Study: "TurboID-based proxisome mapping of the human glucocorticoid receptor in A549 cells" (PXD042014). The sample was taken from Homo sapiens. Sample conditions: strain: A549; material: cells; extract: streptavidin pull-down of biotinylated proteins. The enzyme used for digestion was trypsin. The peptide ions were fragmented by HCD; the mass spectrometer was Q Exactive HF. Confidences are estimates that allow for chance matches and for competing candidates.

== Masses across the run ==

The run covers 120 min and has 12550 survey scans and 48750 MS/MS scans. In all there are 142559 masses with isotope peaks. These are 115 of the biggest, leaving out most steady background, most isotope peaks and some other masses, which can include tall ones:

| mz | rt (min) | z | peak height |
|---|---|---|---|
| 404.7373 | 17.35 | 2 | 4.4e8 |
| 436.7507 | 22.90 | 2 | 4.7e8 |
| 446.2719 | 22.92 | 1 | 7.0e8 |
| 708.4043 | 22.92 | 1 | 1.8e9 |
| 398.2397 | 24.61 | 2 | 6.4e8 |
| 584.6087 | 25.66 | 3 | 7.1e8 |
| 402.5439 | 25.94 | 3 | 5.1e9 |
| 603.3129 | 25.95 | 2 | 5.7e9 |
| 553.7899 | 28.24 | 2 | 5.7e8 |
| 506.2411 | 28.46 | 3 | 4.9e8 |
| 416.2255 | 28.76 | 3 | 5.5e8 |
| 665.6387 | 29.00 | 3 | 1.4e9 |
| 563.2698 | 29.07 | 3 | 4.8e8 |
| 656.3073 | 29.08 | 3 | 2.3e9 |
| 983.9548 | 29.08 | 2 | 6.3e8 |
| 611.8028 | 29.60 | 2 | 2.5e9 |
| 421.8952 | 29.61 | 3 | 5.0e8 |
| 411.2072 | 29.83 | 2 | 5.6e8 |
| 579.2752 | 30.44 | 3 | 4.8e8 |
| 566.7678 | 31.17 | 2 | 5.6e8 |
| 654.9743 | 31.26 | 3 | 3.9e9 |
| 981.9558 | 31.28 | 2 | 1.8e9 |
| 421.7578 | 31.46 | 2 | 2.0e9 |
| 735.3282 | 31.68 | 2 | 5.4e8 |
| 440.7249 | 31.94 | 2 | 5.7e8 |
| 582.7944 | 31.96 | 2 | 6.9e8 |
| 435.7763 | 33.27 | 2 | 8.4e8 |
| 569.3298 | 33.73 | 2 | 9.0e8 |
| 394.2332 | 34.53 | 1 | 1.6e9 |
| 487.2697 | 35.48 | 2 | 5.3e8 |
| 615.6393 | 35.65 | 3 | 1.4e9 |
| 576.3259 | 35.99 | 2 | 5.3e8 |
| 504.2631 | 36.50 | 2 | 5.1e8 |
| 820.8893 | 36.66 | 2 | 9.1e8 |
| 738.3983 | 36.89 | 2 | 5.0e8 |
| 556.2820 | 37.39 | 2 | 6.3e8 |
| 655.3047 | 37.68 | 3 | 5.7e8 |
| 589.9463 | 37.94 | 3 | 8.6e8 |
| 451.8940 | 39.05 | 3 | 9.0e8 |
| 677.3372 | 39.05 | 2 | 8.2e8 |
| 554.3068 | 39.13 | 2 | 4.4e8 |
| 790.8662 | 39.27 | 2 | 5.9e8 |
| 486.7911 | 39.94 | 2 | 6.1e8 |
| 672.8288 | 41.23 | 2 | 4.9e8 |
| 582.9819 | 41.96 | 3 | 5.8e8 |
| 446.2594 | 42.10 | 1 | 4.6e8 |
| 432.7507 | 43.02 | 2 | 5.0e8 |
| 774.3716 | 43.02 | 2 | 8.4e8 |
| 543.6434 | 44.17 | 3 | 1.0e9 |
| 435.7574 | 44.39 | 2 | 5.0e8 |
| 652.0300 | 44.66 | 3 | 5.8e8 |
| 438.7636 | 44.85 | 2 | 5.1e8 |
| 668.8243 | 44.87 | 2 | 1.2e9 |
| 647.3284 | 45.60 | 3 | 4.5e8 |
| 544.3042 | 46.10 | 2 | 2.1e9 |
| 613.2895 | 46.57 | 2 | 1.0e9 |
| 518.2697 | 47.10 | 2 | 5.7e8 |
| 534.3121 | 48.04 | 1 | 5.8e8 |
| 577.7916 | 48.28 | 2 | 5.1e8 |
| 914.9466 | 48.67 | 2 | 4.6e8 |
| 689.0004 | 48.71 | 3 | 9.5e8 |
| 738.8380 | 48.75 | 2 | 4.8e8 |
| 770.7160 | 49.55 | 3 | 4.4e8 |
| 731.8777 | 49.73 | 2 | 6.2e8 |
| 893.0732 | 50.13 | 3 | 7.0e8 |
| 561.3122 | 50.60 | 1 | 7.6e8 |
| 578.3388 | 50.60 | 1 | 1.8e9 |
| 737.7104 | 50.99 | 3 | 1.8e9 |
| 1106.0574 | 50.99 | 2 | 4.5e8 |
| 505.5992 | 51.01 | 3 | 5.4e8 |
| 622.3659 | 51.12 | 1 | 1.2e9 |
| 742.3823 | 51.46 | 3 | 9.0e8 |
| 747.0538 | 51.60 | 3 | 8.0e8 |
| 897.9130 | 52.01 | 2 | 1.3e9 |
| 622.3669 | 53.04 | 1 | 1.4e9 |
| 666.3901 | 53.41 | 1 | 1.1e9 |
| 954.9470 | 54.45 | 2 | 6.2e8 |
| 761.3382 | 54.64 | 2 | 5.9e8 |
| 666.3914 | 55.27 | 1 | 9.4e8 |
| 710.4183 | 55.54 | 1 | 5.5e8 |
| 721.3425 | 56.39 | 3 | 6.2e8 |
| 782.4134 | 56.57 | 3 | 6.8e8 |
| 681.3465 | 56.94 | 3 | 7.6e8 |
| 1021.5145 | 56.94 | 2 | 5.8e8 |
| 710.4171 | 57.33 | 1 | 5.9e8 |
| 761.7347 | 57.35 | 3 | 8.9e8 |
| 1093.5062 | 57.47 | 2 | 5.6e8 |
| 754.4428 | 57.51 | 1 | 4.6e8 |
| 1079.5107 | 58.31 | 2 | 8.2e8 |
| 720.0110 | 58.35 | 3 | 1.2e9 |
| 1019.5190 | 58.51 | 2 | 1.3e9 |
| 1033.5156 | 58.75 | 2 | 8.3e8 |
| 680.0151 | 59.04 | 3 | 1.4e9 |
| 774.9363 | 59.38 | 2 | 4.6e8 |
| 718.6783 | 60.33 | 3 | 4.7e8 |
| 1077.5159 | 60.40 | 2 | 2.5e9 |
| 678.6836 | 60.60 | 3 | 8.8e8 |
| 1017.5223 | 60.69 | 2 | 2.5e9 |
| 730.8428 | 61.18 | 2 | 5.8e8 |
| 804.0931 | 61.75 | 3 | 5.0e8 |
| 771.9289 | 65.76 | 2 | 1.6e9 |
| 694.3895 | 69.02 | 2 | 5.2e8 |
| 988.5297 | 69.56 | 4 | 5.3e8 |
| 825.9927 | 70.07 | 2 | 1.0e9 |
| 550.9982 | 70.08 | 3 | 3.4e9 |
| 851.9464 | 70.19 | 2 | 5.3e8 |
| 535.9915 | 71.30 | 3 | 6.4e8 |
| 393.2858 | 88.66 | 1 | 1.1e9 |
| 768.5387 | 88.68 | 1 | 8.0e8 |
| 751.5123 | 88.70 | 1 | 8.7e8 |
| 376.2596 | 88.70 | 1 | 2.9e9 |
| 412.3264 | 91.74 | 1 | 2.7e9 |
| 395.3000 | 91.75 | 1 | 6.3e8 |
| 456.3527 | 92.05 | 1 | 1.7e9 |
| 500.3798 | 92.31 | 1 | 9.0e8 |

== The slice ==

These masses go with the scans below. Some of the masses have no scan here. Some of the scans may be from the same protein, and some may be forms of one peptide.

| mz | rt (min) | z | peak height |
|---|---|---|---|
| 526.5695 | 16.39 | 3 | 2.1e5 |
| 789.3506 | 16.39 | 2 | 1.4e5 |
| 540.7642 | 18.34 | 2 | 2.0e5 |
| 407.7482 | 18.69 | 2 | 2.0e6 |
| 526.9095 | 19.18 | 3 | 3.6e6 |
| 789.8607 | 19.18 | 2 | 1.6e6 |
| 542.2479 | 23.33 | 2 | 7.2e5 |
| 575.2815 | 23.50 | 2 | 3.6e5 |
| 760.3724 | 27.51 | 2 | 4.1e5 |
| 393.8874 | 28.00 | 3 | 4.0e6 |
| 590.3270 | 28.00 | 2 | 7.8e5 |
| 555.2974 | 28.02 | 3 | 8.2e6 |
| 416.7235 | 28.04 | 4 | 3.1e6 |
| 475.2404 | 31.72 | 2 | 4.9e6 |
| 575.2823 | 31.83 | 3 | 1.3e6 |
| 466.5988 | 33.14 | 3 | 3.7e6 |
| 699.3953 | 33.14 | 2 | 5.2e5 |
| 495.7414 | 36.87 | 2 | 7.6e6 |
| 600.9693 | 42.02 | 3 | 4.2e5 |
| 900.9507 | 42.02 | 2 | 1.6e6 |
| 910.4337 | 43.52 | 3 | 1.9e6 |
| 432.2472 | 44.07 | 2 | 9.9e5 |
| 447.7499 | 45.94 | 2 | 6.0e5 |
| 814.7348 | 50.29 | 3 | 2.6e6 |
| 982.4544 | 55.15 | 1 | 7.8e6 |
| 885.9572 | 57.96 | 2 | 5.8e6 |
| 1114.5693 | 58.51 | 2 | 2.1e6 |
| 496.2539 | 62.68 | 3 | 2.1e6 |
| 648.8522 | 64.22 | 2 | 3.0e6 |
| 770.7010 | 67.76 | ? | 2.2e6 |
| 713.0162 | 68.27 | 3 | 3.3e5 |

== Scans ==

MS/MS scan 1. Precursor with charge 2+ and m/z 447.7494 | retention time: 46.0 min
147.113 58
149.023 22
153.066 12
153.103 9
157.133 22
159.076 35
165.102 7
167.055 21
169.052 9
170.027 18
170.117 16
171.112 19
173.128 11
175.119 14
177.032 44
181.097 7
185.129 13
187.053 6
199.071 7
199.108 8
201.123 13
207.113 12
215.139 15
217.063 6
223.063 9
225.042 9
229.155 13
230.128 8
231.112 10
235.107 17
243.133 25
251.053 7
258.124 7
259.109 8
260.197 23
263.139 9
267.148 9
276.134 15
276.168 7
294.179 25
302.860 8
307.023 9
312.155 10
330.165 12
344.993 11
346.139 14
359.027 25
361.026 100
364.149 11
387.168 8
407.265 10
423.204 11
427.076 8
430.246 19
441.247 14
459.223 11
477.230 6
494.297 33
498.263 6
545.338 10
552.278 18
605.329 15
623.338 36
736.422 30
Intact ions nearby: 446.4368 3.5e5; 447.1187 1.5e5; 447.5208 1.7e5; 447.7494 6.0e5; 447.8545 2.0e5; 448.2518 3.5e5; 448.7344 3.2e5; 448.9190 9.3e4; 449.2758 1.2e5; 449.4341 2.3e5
Assignment: SALESFLK
Confidence: very strong, 99%
Explained peaks: 147.113 (y1+), 159.076 (b2+), 260.197 (y2+), 312.155 (internal LES-H2O), 330.165 (internal LES), 346.139 (internal ESF-H2O), 364.149 (internal ESF), 407.265 (y3+), 477.230 (internal LESF), 494.297 (y4+), 605.329 (y5-H2O+), 623.338 (y5+), 736.422 (y6+)

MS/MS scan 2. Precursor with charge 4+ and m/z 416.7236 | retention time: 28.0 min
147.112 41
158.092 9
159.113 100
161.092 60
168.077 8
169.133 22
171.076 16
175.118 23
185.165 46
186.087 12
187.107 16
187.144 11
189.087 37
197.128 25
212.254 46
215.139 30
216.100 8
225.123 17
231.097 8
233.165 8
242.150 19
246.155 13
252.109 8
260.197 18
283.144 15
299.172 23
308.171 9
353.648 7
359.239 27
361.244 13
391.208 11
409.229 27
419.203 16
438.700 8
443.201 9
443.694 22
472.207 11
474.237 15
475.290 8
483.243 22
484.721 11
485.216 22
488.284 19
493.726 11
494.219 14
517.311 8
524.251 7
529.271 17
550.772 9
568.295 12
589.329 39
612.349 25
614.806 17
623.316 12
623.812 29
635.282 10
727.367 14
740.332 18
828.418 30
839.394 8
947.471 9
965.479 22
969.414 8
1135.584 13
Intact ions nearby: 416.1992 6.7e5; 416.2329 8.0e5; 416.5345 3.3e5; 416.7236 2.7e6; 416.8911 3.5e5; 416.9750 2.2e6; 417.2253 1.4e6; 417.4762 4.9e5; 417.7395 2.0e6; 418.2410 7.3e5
Assignment: TSVIQGIHTDHNTLK
Confidence: very strong, 99%
Explained peaks: 147.112 (y1+), 161.092 (a2+), 171.076 (b2-H2O+), 189.087 (b2+), 260.197 (y2+), 299.172 (internal IQG), 308.171 (internal GIH), 361.244 (y3+), 474.237 (y8-H2O++), 475.290 (y4+), 483.243 (y8++), 568.295 (y10++), 612.349 (y5+), 623.316 (y11-H2O++), 623.812 (y11-NH3++), 727.367 (y6+), 828.418 (y7+), 947.471 (y8-H2O+), 965.479 (y8+), 1135.584 (y10+)

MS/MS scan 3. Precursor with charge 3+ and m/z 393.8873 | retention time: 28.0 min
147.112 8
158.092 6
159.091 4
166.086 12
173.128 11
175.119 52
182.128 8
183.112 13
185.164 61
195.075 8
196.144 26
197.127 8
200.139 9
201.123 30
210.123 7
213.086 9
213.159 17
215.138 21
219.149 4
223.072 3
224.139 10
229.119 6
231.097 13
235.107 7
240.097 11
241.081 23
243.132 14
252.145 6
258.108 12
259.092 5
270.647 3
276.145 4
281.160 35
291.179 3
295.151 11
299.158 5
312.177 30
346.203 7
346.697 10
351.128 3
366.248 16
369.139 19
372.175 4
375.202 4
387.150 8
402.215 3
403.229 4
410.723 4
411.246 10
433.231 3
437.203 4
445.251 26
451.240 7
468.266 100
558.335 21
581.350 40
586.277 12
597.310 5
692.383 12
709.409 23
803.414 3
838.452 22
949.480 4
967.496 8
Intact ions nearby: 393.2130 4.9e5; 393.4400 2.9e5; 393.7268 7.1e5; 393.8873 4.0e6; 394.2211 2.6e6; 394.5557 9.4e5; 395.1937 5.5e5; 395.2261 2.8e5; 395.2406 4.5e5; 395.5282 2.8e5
Assignment: VLEEQIGVHR
Confidence: very strong, 99%
Explained peaks: 158.092 (y1-NH3+), 175.119 (y1+), 185.164 (a2+), 213.159 (b2+), 215.138 (internal LE-CO), 231.097 (internal EE-CO), 240.097 (internal EQ-H2O), 241.081 (internal EE-H2O), 243.132 (internal LE), 258.108 (internal EQ), 259.092 (internal EE), 291.179 (y5++), 295.151 (y2-NH3+), 312.177 (y2+), 346.697 (y6-NH3++), 369.139 (internal EEQ-H2O), 372.175 (internal LEE), 387.150 (internal EEQ), 410.723 (y7-H2O++), 411.246 (y3+), 451.240 (y4-NH3+), 468.266 (y4+), 581.350 (y5+), 692.383 (y6-NH3+), 709.409 (y6+), 838.452 (y7+), 949.480 (y8-H2O+), 967.496 (y8+)

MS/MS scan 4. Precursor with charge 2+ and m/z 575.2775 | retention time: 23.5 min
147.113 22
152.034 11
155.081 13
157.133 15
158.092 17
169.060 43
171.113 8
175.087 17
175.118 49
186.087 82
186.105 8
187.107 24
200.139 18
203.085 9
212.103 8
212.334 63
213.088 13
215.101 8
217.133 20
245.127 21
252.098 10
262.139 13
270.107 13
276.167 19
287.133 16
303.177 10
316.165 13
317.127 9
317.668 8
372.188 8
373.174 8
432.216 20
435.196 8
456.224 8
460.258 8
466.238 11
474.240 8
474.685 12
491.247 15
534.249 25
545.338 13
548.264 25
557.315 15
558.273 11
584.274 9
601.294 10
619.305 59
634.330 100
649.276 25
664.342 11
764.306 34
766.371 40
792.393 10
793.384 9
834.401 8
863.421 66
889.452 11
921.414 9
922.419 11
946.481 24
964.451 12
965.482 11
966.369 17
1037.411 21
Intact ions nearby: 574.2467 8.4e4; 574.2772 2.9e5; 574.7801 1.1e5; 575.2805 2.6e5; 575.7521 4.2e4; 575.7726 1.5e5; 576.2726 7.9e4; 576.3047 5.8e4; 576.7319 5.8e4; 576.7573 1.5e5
Assignment: GQTPFAGTQDK
Confidence: strong, 90%
Explained peaks: 147.113 (y1+), 158.092 (a2+), 169.060 (b2-NH3+), 186.087 (b2+), 262.139 (y2+), 270.107 (b3-NH3+), 287.133 (b3+), 316.165 (internal PFA), 372.188 (y3-H2O+), 373.174 (y3-NH3+), 432.216 (y8++), 491.247 (y4+), 548.264 (y5+), 584.274 (b6-H2O+), 601.294 (y6-H2O+), 619.305 (y6+), 766.371 (y7+), 863.421 (y8+)

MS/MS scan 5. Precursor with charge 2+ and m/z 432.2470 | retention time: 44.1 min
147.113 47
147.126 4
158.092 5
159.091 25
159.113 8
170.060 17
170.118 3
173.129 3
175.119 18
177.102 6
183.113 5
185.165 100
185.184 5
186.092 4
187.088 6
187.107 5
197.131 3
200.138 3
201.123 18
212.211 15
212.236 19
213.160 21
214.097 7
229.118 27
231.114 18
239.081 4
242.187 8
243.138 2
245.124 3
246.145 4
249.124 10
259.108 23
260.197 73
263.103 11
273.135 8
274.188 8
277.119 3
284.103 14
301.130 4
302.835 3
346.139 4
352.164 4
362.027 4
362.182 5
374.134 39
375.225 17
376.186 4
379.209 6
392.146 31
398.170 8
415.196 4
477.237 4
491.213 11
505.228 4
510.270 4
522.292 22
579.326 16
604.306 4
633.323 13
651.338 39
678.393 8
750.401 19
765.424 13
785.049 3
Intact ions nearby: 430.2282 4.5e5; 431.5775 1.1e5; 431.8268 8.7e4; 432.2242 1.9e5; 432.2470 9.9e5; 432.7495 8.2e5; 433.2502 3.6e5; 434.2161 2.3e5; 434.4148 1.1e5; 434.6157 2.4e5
Assignment: LVEFDLK
Confidence: very strong, 99%
Explained peaks: 147.113 (y1+), 185.165 (a2+), 201.123 (internal VE-CO), 213.160 (b2+), 229.118 (internal VE), 242.187 (y2-H2O+), 249.124 (internal EF-CO), 259.108 (internal EF-H2O), 260.197 (y2+), 263.103 (internal FD), 277.119 (internal EF), 374.134 (internal EFD-H2O), 375.225 (y3+), 376.186 (internal VEF), 392.146 (internal EFD), 491.213 (internal VEFD), 505.228 (internal EFDL), 522.292 (y4+), 604.306 (b5+), 633.323 (y5-H2O+), 651.338 (y5+), 750.401 (y6+)

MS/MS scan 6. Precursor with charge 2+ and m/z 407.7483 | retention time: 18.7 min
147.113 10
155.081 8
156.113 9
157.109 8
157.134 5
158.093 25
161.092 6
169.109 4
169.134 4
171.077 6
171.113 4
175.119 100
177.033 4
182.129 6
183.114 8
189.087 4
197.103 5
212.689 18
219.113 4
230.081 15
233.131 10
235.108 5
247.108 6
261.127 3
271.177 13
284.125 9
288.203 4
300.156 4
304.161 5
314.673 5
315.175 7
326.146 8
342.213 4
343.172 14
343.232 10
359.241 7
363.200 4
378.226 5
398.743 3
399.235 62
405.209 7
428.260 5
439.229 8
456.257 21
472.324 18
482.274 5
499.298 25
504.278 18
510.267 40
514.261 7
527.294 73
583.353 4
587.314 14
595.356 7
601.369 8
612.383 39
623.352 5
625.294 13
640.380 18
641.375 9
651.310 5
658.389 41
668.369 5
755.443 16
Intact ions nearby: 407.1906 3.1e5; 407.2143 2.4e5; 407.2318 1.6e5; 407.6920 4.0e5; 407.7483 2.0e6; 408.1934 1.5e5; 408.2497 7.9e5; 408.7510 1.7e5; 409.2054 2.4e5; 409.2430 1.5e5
Assignment: RGEIALR
Confidence: moderate, 65%
Close rivals: RGEILAR, very weak, 10%; none of these, very weak, 25%
Explained peaks (best match): 157.109 (y1-H2O+), 158.093 (y1-NH3+), 175.119 (y1+), 197.103 (b2-NH3+), 271.177 (y2-NH3+), 288.203 (y2+), 300.156 (internal GEI), 315.175 (a3+), 326.146 (b3-NH3+), 342.213 (y3-NH3+), 343.172 (b3+), 359.241 (y3+), 398.743 (precursor-H2O++), 399.235 (precursor-NH3++), 428.260 (a4+), 439.229 (b4-NH3+), 456.257 (b4+), 472.324 (y4+), 499.298 (a5+), 510.267 (b5-NH3+), 527.294 (b5+), 583.353 (y5-H2O+), 601.369 (y5+), 612.383 (a6+), 623.352 (b6-NH3+), 640.380 (b6+), 658.389 (y6+)

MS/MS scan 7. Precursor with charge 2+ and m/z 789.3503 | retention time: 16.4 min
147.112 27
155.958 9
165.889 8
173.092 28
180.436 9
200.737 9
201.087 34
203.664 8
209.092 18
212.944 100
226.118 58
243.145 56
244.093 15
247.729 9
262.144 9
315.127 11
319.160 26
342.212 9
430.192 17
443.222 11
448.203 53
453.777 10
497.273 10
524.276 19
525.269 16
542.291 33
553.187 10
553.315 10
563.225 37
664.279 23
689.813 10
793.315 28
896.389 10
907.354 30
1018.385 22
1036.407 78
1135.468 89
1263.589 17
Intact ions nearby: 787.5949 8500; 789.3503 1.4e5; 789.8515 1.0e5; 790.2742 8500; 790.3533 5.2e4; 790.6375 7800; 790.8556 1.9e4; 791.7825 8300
Assignment: AENKVENETDEGDK
Confidence: very strong, 99%
Explained peaks: 147.112 (y1+), 173.092 (a2+), 201.087 (b2+), 243.145 (internal NK), 244.093 (internal EN), 262.144 (y2+), 315.127 (b3+), 319.160 (y3+), 342.212 (internal NKV), 430.192 (y4-H2O+), 443.222 (b4+), 448.203 (y4+), 524.276 (b5-H2O+), 525.269 (b5-NH3+), 542.291 (b5+), 563.225 (y5+), 664.279 (y6+), 793.315 (y7+), 907.354 (y8+), 1018.385 (y9-H2O+), 1036.407 (y9+), 1135.468 (y10+), 1263.589 (y11+)

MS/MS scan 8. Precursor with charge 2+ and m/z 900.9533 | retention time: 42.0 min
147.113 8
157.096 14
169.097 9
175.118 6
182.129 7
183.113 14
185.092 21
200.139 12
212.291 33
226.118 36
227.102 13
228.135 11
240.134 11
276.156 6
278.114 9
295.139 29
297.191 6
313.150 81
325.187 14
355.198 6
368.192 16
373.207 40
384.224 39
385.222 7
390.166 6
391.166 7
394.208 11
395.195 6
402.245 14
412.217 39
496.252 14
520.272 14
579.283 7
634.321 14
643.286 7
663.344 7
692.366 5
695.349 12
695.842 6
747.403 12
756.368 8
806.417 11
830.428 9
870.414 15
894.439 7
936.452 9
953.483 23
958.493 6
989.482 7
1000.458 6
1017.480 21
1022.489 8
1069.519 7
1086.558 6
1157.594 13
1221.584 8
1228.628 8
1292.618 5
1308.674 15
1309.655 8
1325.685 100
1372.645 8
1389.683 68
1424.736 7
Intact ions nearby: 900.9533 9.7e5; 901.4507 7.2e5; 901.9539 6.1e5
Assignment: SPQVPAAQQM[Oxidation]LNFPEK
Confidence: very strong, 99%
Explained peaks: 147.113 (y1+), 157.096 (a2+), 169.097 (internal PA), 185.092 (b2+), 200.139 (internal QV-CO), 226.118 (internal PQ), 227.102 (internal PE), 228.135 (internal QV), 240.134 (internal PAA), 276.156 (y2+), 295.139 (b3-H2O+), 313.150 (b3+), 325.187 (internal PQV), 355.198 (y3-H2O+), 368.192 (internal PAAQ), 373.207 (y3+), 384.224 (a4+), 394.208 (b4-H2O+), 395.195 (b4-NH3+), 412.217 (b4+), 496.252 (internal PAAQQ), 520.272 (y4+), 634.321 (y5+), 643.286 (internal PAAQQM[Oxidation]), 663.344 (y12-CH4SO++), 695.349 (y12++), 747.403 (y6+), 894.439 (y7+), 958.493 (y8-CH4SO+), 1022.489 (y8+), 1086.558 (y9-CH4SO+), 1157.594 (y10-CH4SO+), 1221.584 (y10+), 1228.628 (y11-CH4SO+), 1292.618 (y11+), 1325.685 (y12-CH4SO+), 1372.645 (y12-NH3+), 1389.683 (y12+)

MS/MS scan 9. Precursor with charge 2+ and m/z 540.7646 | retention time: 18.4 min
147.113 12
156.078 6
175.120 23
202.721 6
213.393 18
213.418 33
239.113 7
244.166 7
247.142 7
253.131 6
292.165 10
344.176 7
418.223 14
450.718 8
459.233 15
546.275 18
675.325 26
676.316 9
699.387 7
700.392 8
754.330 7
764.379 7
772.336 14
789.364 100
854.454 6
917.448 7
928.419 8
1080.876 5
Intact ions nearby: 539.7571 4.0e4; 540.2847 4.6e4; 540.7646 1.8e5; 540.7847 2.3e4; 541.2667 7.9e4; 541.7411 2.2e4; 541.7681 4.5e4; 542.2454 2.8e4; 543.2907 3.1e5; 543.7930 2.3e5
Assignment: YKNEQGWR
Confidence: very strong, 99%
Explained peaks: 175.120 (y1+), 292.165 (b2+), 344.176 (y2-NH3+), 418.223 (y3+), 450.718 (y7-NH3++), 459.233 (y7++), 546.275 (y4+), 675.325 (y5+), 772.336 (y6-NH3+), 789.364 (y6+), 917.448 (y7+)

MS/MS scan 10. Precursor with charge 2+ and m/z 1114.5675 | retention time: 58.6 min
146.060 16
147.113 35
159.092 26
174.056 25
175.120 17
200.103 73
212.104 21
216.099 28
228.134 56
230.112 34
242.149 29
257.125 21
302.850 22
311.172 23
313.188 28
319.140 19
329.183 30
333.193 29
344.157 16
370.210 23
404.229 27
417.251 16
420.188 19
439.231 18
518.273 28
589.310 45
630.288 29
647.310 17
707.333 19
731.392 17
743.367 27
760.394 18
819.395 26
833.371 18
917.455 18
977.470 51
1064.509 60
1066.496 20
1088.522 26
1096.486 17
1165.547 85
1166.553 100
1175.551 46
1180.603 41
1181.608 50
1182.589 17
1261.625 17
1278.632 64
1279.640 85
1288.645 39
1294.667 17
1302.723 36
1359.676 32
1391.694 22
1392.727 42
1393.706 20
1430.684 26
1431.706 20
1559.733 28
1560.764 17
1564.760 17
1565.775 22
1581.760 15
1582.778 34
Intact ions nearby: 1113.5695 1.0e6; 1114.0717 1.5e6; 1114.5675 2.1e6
Assignment: none found

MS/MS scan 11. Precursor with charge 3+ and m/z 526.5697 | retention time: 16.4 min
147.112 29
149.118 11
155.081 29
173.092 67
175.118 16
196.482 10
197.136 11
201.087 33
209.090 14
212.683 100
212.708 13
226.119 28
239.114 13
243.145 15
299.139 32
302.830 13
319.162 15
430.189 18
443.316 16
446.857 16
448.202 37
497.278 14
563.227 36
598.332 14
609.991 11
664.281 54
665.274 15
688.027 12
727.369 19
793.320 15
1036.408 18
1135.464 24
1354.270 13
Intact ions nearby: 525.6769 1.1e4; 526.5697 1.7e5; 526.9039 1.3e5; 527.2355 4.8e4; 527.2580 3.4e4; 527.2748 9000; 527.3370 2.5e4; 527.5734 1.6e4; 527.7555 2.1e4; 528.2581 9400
The same neutral mass as scan 7, in a different charge state and at about the same time. Shared peaks include that scan's y1+, y3+, y4+, y5+, y6+, y7+, y9+ and y10+.
Assignment: AENKVENETDEGDK
Confidence: very strong, 99%
Explained peaks: 147.112 (y1+), 173.092 (a2+), 201.087 (b2+), 243.145 (internal NK), 319.162 (y3+), 430.189 (y4-H2O+), 448.202 (y4+), 563.227 (y5+), 664.281 (y6+), 793.320 (y7+), 1036.408 (y9+), 1135.464 (y10+)

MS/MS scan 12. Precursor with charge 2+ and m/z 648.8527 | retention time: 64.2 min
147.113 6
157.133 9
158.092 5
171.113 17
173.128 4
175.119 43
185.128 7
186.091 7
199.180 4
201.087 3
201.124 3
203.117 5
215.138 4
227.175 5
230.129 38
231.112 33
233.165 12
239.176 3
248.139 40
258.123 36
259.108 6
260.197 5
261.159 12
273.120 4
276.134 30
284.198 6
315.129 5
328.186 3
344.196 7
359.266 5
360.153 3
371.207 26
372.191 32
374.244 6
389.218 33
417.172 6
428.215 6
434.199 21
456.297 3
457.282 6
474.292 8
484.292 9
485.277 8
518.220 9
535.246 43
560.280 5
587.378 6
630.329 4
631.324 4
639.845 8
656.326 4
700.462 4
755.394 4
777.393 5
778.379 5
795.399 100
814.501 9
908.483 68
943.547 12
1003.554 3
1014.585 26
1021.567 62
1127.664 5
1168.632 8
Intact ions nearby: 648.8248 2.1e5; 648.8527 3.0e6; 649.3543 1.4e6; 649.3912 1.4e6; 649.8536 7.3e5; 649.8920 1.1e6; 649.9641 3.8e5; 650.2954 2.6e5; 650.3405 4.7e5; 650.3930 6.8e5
Assignment: QFLLFLTGSDR
Confidence: very strong, 99%
Explained peaks: 158.092 (y1-NH3+), 175.119 (y1+), 199.180 (internal LL-CO), 215.138 (internal LT), 227.175 (internal LL), 233.165 (internal FL-CO), 248.139 (a2+), 258.123 (b2-H2O+), 259.108 (b2-NH3+), 261.159 (internal FL), 273.120 (y2-NH3+), 276.134 (b2+), 360.153 (y3-NH3+), 371.207 (b3-H2O+), 372.191 (b3-NH3+), 374.244 (internal FLL), 389.218 (b3+), 417.172 (y4-NH3+), 434.199 (y4+), 484.292 (b4-H2O+), 485.277 (b4-NH3+), 518.220 (y5-NH3+), 535.246 (y5+), 639.845 (precursor-H2O++), 777.393 (y7-H2O+), 778.379 (y7-NH3+), 795.399 (y7+), 908.483 (y8+), 1003.554 (y9-H2O+), 1021.567 (y9+), 1168.632 (y10+)

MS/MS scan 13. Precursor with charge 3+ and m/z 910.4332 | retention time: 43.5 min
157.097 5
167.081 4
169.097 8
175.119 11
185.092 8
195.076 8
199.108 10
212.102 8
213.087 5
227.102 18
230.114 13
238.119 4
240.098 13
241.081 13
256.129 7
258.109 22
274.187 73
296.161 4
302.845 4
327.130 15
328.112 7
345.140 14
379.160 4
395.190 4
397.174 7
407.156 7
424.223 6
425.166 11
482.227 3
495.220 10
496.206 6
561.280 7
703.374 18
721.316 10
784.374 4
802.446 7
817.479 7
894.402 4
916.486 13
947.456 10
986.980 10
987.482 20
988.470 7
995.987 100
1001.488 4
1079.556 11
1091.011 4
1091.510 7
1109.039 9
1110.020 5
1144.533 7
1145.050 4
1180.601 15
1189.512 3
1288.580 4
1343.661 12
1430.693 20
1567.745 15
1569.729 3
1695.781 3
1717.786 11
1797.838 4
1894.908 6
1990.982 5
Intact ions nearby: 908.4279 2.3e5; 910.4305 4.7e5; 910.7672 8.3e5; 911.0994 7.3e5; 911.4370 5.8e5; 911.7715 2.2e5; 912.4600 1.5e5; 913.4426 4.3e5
Assignment: QESPAPEPPTQHSYTYNVSNLDVR
Confidence: very strong, 99%
Explained peaks: 157.097 (internal SP-CO), 167.081 (internal SP-H2O), 169.097 (internal PA), 175.119 (y1+), 185.092 (internal SP), 199.108 (internal PT), 227.102 (internal PE), 230.114 (a2+), 238.119 (internal SPA-H2O), 240.098 (b2-H2O+), 241.081 (b2-NH3+), 256.129 (internal SPA), 258.109 (b2+), 274.187 (y2+), 296.161 (internal PPT), 327.130 (b3-H2O+), 328.112 (b3-NH3+), 345.140 (b3+), 379.160 (internal TYN), 395.190 (internal PAPE), 425.166 (b4-NH3+), 495.220 (b5-H2O+), 496.206 (b5-NH3+), 561.280 (internal PPTQH), 703.374 (y6+), 721.316 (b7-H2O+), 784.374 (y13++), 802.446 (y7+), 916.486 (y8+), 947.456 (y16++), 986.980 (y17-H2O++), 987.482 (y17-NH3++), 995.987 (y17++), 1079.556 (y9+), 1109.039 (y19++), 1144.533 (y20++), 1180.601 (y10+), 1343.661 (y11+), 1430.693 (y12+), 1567.745 (y13+), 1990.982 (y17+)

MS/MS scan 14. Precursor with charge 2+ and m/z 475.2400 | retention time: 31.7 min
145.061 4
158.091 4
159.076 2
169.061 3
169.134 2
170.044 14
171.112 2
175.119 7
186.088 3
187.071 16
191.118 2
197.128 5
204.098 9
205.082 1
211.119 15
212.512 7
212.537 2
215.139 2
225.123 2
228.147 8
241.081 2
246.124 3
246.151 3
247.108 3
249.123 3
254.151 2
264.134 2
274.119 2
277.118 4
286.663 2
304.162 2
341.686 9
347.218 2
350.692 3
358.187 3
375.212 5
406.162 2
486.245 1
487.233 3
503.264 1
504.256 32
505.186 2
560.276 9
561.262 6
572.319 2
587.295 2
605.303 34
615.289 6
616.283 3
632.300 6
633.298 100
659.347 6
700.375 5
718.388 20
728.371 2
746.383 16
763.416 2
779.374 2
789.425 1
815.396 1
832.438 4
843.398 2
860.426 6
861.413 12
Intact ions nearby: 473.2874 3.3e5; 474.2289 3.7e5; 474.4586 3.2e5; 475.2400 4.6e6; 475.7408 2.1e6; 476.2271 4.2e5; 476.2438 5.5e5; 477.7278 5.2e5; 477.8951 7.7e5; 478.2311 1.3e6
Assignment: ARFEELNA
Confidence: very strong, 99%
Explained peaks: 186.088 (y2-H2O+), 187.071 (y2-NH3+), 204.098 (y2+), 211.119 (b2-NH3+), 228.147 (b2+), 249.123 (internal FE-CO), 277.118 (internal FE), 347.218 (a3+), 358.187 (b3-NH3+), 375.212 (b3+), 406.162 (internal FEE), 486.245 (b4-H2O+), 487.233 (b4-NH3+), 504.256 (b4+), 605.303 (a5+), 615.289 (b5-H2O+), 633.298 (b5+), 718.388 (a6+), 728.371 (b6-H2O+), 746.383 (b6+), 843.398 (b7-NH3+), 860.426 (b7+), 861.413 (y7-NH3+)

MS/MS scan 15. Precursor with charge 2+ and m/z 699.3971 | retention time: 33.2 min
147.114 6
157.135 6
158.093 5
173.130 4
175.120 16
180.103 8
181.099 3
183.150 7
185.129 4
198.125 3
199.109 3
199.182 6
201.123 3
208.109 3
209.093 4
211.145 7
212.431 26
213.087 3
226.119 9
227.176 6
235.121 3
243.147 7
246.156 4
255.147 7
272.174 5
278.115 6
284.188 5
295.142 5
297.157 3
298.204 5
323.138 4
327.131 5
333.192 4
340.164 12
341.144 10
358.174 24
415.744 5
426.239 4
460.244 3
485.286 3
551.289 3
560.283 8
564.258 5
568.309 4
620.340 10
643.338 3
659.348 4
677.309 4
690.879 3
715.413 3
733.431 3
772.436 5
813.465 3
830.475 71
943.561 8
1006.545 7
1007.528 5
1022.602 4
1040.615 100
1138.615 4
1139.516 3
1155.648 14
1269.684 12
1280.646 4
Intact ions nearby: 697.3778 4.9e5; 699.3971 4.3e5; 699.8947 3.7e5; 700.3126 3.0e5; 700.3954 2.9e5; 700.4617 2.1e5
Assignment: KNDPLPISTVGTR
Confidence: strong, 90%
Explained peaks: 158.093 (y1-NH3+), 173.130 (internal IS-CO), 175.120 (y1+), 183.150 (internal PL-CO), 201.123 (internal IS), 211.145 (internal PL), 213.087 (internal DP), 226.119 (b2-NH3+), 243.147 (b2+), 327.131 (internal NDP), 333.192 (y3+), 340.164 (b3-H2O+), 341.144 (b3-NH3+), 358.174 (b3+), 415.744 (y8++), 551.289 (b5-NH3+), 568.309 (b5+), 620.340 (y6+), 690.879 (precursor-NH3++), 715.413 (y7-H2O+), 733.431 (y7+), 830.475 (y8+), 943.561 (y9+), 1022.602 (y10-H2O+), 1040.615 (y10+), 1138.615 (y11-NH3+), 1155.648 (y11+), 1269.684 (y12+)

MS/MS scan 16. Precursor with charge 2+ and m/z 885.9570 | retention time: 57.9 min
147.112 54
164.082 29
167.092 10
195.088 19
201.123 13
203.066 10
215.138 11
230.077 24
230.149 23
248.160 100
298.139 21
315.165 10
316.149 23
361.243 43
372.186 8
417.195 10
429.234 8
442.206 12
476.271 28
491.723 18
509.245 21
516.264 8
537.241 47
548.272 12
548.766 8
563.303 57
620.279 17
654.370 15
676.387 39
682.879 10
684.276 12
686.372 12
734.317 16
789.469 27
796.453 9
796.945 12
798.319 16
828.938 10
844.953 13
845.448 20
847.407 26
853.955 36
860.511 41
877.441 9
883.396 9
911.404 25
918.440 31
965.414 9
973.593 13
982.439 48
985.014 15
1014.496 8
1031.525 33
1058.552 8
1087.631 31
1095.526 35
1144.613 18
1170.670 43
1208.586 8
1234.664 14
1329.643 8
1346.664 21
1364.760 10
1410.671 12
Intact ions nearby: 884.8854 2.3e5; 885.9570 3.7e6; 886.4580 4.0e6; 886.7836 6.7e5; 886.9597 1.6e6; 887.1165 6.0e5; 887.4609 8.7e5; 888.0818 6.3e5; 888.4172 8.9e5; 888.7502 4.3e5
Assignment: N[Deamidated]GGLGHM[Oxidation]NIALLSDLTK
Confidence: moderate, 80%
Close rivals: none of these, very weak, 20%
Explained peaks: 147.112 (y1+), 167.092 (internal GH-CO), 195.088 (internal GH), 201.123 (internal LS), 203.066 (internal SD), 215.138 (internal LT), 230.077 (b3+), 230.149 (y2-H2O+), 248.160 (y2+), 298.139 (internal LSD-H2O), 316.149 (internal LSD), 361.243 (y3+), 417.195 (internal SDLT), 429.234 (internal LLSD), 476.271 (y4+), 491.723 (b10++), 509.245 (a6+), 537.241 (b6+), 563.303 (y5+), 620.279 (b7-CH4SO+), 654.370 (y12-CH4SO++), 676.387 (y6+), 684.276 (b7+), 686.372 (y12++), 734.317 (b8-CH4SO+), 789.469 (y7+), 798.319 (b8+), 847.407 (b9-CH4SO+), 853.955 (precursor-CH4SO++), 860.511 (y8+), 877.441 (precursor-NH3++), 911.404 (b9+), 918.440 (b10-CH4SO+), 965.414 (b10-NH3+), 973.593 (y9+), 982.439 (b10+), 1031.525 (b11-CH4SO+), 1087.631 (y10+), 1095.526 (b11+), 1144.613 (b12-CH4SO+), 1170.670 (y11-CH4SO+), 1234.664 (y11+), 1346.664 (b14-CH4SO+), 1410.671 (b14+)

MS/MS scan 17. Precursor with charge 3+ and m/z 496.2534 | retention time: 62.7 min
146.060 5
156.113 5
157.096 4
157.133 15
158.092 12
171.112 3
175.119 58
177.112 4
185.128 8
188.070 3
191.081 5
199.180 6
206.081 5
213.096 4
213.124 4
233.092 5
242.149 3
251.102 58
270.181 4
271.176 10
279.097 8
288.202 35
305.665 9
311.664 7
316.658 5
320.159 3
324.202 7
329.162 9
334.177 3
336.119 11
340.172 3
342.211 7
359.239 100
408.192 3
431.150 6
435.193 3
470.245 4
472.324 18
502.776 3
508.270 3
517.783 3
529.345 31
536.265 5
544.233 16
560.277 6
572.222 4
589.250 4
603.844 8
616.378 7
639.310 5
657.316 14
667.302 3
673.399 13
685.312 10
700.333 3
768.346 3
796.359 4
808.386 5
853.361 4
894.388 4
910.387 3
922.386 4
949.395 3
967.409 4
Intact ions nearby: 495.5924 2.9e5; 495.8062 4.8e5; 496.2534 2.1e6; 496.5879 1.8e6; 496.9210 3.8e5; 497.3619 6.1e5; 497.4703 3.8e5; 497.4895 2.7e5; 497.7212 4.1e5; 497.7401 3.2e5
Assignment: DYGVLLEGSGLALR, carrying an aluminium ion in place of three protons (+23.958 Da) at an undetermined site
Confidence: strong, 90%
Explained peaks: 157.096 (internal GV), 157.133 (internal LA-CO), 158.092 (y1-NH3+), 171.112 (internal GL), 175.119 (y1+), 185.128 (internal LA), 242.149 (internal GLA), 251.102 (a2+), 270.181 (internal GVL), 271.176 (y2-NH3+), 279.097 (b2+), 288.202 (y2+), 320.159 (internal YGV), 336.119 (b3+), 342.211 (y3-NH3+), 359.239 (y3+), 470.245 (y9++), 472.324 (y4+), 517.783 (y10-H2O++), 529.345 (y5+), 616.378 (y6+), 673.399 (y7+), 808.386 (y8-H2O+), 853.361 (b8-H2O+)

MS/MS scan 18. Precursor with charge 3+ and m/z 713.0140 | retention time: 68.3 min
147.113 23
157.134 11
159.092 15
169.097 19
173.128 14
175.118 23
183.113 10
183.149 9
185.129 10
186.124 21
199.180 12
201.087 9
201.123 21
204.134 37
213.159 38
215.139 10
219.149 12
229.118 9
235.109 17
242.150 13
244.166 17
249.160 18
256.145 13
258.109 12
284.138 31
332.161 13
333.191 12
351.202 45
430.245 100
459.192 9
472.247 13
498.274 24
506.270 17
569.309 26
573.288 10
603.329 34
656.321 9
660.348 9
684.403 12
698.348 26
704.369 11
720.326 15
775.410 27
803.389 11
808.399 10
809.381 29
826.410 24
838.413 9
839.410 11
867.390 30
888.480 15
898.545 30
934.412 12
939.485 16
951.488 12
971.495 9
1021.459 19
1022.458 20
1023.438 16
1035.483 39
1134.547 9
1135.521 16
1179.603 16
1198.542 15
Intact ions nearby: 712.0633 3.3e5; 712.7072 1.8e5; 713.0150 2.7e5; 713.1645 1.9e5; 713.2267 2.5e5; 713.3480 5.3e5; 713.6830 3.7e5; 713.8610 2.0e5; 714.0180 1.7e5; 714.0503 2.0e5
Assignment: SKLEDM[Oxidation]FPAYLQEAFFGK
Confidence: very strong, 98%
Explained peaks: 147.113 (y1+), 186.124 (y2-H2O+), 204.134 (y2+), 332.161 (internal PAY), 333.191 (y3-H2O+), 351.202 (y3+), 498.274 (y4+), 569.309 (y5+), 573.288 (b5+), 656.321 (b11++), 698.348 (y6+), 720.326 (b6+), 803.389 (b7-CH4SO+), 808.399 (y7-H2O+), 809.381 (y7-NH3+), 826.410 (y7+), 867.390 (b7+), 939.485 (y8+), 1035.483 (b9+), 1134.547 (b10-CH4SO+), 1198.542 (b10+)

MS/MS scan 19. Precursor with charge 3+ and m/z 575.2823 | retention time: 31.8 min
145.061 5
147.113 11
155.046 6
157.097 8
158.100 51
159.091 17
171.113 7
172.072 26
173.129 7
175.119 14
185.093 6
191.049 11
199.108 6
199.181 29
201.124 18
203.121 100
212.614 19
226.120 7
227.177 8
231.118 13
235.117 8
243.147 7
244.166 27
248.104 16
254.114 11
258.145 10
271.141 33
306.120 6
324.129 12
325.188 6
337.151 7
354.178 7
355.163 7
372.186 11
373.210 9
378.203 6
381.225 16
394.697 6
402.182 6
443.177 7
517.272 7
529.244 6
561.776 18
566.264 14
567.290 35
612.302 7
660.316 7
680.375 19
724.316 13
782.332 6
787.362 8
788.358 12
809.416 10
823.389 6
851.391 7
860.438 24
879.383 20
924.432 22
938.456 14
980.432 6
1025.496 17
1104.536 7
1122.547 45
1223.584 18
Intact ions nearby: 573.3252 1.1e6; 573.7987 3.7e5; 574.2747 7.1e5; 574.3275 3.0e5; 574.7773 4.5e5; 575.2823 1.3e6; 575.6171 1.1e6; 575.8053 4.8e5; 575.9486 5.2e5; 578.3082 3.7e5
Assignment: MVNGVTPSEELGEHPK
Confidence: very strong, 99%
Explained peaks: 147.113 (y1+), 203.121 (a2+), 231.118 (b2+), 244.166 (y2+), 258.145 (internal GVT), 271.141 (internal VNG), 306.120 (internal GEH-H2O), 324.129 (internal GEH), 372.186 (internal NGVT), 381.225 (y3+), 402.182 (b4+), 443.177 (internal PSEE), 561.776 (y10++), 567.290 (y5+), 612.302 (y11++), 680.375 (y6+), 809.416 (y7+), 938.456 (y8+), 1025.496 (y9+), 1104.536 (y10-H2O+), 1122.547 (y10+), 1223.584 (y11+)

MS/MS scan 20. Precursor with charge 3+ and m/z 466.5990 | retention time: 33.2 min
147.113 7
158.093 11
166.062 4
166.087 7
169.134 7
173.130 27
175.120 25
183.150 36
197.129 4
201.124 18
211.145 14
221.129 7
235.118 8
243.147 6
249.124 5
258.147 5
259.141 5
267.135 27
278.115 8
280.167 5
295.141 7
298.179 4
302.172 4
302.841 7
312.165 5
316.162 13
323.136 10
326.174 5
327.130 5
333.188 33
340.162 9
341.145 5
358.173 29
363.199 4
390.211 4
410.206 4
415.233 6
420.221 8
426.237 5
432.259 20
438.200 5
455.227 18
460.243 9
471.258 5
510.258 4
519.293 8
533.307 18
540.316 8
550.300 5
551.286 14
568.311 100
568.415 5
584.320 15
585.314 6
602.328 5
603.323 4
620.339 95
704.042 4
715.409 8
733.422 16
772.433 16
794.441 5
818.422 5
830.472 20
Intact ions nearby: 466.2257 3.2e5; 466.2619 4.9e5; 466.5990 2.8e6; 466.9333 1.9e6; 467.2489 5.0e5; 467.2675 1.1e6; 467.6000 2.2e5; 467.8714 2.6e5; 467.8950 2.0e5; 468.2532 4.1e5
The same neutral mass as scan 15, at another charge and at about the same time. Shared peaks include scan 15's b2+, b3+, b5+, y1+, y3+, y6+, y7+ and y8+.
Assignment: KNDPLPISTVGTR
Confidence: very strong, 99%
Explained peaks: 158.093 (y1-NH3+), 173.130 (internal IS-CO), 175.120 (y1+), 183.150 (internal PL-CO), 201.124 (internal IS), 211.145 (internal PL), 243.147 (b2+), 258.147 (internal TVG), 259.141 (y2-NH3+), 280.167 (internal PIS-H2O), 298.179 (internal PIS), 302.172 (internal IST), 316.162 (y3-NH3+), 326.174 (internal DPL), 327.130 (internal NDP), 333.188 (y3+), 340.162 (b3-H2O+), 341.145 (b3-NH3+), 358.173 (b3+), 415.233 (y4-NH3+), 432.259 (y4+), 438.200 (b4-NH3+), 455.227 (b4+), 533.307 (y5+), 540.316 (a5+), 550.300 (b5-H2O+), 551.286 (b5-NH3+), 568.311 (b5+), 602.328 (y6-H2O+), 620.339 (y6+), 715.409 (y7-H2O+), 733.422 (y7+), 830.472 (y8+)
Probably mixed in: YNIPHGPVVGSTR, 3+, precursor 466.25. Ions: 278.115 (b2+), 363.199 (y3+), 420.221 (y4+), 519.293 (y5+), 772.433 (y8+)

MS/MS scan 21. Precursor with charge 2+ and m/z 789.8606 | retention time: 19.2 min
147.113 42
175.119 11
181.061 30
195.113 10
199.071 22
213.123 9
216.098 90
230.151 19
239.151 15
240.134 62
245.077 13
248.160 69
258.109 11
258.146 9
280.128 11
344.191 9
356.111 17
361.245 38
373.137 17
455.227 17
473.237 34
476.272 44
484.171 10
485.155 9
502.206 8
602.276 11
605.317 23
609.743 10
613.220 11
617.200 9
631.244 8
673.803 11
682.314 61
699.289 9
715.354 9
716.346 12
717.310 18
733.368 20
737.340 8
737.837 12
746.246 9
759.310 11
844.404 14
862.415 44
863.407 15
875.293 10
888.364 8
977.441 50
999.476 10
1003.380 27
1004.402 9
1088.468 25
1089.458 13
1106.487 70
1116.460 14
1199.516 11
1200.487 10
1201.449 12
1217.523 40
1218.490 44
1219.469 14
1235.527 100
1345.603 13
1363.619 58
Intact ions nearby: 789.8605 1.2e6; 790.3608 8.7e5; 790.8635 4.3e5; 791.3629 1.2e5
Assignment: SQKEEDEQEDLTK
Confidence: very strong, 99%
Explained peaks: 147.113 (y1+), 199.071 (b2-NH3+), 216.098 (b2+), 230.151 (y2-H2O+), 240.134 (internal KE-H2O), 245.077 (internal ED), 248.160 (y2+), 258.109 (internal EQ), 258.146 (internal KE), 344.191 (b3+), 361.245 (y3+), 373.137 (internal DEQ), 455.227 (b4-H2O+), 473.237 (b4+), 476.272 (y4+), 602.276 (b5+), 605.317 (y5+), 609.743 (b10++), 673.803 (y11-NH3++), 682.314 (y11++), 699.289 (b6-H2O+), 715.354 (y6-H2O+), 716.346 (y6-NH3+), 717.310 (b6+), 733.368 (y6+), 737.340 (y12-H2O++), 737.837 (y12-NH3++), 844.404 (y7-H2O+), 862.415 (y7+), 977.441 (y8+), 1088.468 (y9-H2O+), 1089.458 (y9-NH3+), 1106.487 (y9+), 1201.449 (b10-NH3+), 1217.523 (y10-H2O+), 1218.490 (b10+), 1235.527 (y10+), 1345.603 (y11-H2O+), 1363.619 (y11+)

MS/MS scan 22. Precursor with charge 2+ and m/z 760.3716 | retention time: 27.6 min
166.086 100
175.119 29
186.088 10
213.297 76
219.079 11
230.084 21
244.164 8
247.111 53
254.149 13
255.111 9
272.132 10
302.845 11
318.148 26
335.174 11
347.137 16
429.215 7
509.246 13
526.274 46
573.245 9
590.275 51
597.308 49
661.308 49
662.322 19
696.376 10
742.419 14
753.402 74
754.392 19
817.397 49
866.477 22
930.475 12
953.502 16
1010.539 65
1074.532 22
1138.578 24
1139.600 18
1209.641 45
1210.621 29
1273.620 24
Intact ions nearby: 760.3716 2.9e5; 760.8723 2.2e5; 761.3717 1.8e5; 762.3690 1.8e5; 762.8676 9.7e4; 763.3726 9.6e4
Assignment: VM[Oxidation]AQGSIGVAPGM[Oxidation]NR
Confidence: very strong, 98%
Explained peaks: 175.119 (y1+), 247.111 (b2+), 254.149 (b3-CH4SO+), 272.132 (y2-NH3+), 318.148 (b3+), 347.137 (internal M[Oxidation]AQ), 526.274 (y5-CH4SO+), 590.275 (y5+), 597.308 (y6-CH4SO+), 661.308 (y6+), 696.376 (y7-CH4SO+), 753.402 (y8-CH4SO+), 817.397 (y8+), 866.477 (b10-CH4SO+), 930.475 (b10+), 1010.539 (y11-CH4SO+), 1074.532 (y11+), 1209.641 (y13-CH4SO+), 1273.620 (y13+)

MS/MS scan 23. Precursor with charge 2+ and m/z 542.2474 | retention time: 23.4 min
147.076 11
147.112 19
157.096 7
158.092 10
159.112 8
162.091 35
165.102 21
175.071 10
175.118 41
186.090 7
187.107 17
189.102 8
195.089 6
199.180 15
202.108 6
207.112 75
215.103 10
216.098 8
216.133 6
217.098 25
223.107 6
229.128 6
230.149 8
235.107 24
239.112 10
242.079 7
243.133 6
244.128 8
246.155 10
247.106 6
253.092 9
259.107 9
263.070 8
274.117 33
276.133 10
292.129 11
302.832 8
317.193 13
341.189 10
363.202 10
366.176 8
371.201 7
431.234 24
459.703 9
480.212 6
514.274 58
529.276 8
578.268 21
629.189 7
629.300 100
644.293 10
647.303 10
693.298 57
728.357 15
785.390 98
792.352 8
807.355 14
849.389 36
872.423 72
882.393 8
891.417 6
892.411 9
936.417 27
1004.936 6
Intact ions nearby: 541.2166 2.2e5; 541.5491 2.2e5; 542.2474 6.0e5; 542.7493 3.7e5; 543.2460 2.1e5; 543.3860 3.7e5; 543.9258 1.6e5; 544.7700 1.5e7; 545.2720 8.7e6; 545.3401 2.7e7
Assignment: FSGVDM[Oxidation]NAAR
Confidence: very strong, 99%
Explained peaks: 158.092 (y1-NH3+), 175.118 (y1+), 207.112 (a2+), 217.098 (b2-H2O+), 229.128 (y2-NH3+), 235.107 (b2+), 244.128 (internal SGV), 246.155 (y2+), 274.117 (b3-H2O+), 292.129 (b3+), 317.193 (y3+), 431.234 (y4+), 459.703 (y9-H2O++), 514.274 (y5-CH4SO+), 578.268 (y5+), 629.300 (y6-CH4SO+), 693.298 (y6+), 785.390 (y8-CH4SO+), 849.389 (y8+), 872.423 (y9-CH4SO+), 936.417 (y9+)

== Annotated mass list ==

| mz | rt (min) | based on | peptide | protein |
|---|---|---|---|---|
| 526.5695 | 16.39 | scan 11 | AENKVENETDEGDK | SMARCC1 |
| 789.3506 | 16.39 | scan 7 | AENKVENETDEGDK | SMARCC1 |
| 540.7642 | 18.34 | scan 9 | YKNEQGWR | SMARCC1 |
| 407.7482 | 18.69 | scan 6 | RGEIALR (uncertain) | - |
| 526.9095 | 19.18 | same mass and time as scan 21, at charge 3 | SQKEEDEQEDLTK | SMARCC1 |
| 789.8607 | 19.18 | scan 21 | SQKEEDEQEDLTK | SMARCC1 |
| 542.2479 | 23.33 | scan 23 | FSGVDM[Oxidation]NAAR | HERC4 |
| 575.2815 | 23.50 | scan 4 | GQTPFAGTQDK | KMT2D |
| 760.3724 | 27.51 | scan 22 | VM[Oxidation]AQGSIGVAPGM[Oxidation]NR | KMT2D |
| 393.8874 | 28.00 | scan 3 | VLEEQIGVHR | KMT2D |
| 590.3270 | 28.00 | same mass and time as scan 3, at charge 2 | VLEEQIGVHR | KMT2D |
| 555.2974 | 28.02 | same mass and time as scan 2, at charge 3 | TSVIQGIHTDHNTLK | LYRM7 |
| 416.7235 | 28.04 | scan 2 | TSVIQGIHTDHNTLK | LYRM7 |
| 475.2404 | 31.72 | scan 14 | ARFEELNA | HSPA8 (or a close relative) |
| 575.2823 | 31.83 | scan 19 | MVNGVTPSEELGEHPK | KMT2D |
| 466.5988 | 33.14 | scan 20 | KNDPLPISTVGTR | INTS13 |
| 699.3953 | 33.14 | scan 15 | KNDPLPISTVGTR | INTS13 |
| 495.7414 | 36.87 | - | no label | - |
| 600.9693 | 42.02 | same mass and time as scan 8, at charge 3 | SPQVPAAQQM[Oxidation]LNFPEK | SMARCC1 |
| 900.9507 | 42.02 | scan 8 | SPQVPAAQQM[Oxidation]LNFPEK | SMARCC1 |
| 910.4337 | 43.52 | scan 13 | QESPAPEPPTQHSYTYNVSNLDVR | KMT2D |
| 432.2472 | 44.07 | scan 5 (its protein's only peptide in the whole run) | LVEFDLK | FARS2 (rests on one peptide) |
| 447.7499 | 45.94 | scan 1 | SALESFLK | PRKDC |
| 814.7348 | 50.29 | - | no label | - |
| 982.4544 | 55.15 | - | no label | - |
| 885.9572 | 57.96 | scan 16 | N[Deamidated]GGLGHM[Oxidation]NIALLSDLTK (uncertain) | PRDX3, if the peptide is right |
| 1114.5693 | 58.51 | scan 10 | no label | - |
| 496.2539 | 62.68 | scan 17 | DYGVLLEGSGLALR and an aluminium ion in place of three protons (+23.958 Da), position not fixed by the fragments | PRDX3 |
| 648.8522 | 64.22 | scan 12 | QFLLFLTGSDR | HERC4 |
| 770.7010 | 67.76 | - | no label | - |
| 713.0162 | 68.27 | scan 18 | SKLEDM[Oxidation]FPAYLQEAFFGK | KMT2D |

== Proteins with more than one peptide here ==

- Scans 3, 4, 13, 18, 19 and 22: 6 peptides of Histone-lysine N-methyltransferase 2D (KMT2D, O14686). These scans cover residues 1762-1779, 2735-2745, 3438-3452, 3527-3536, 4638-4653 and 4881-4904 of its 5537 residues.
- Scans 7, 8, 9, 11 and 21: 4 peptides of SWI/SNF complex subunit SMARCC1 (SMARCC1, Q92922). These scans cover residues 128-135, 357-369, 573-588 and 793-806 of its 1105 residues.
- Scans 12 and 23: 2 peptides of Probable E3 ubiquitin-protein ligase HERC4 (HERC4, Q5GLZ8). These scans cover residues 455-464 and 986-996 of its 1057 residues.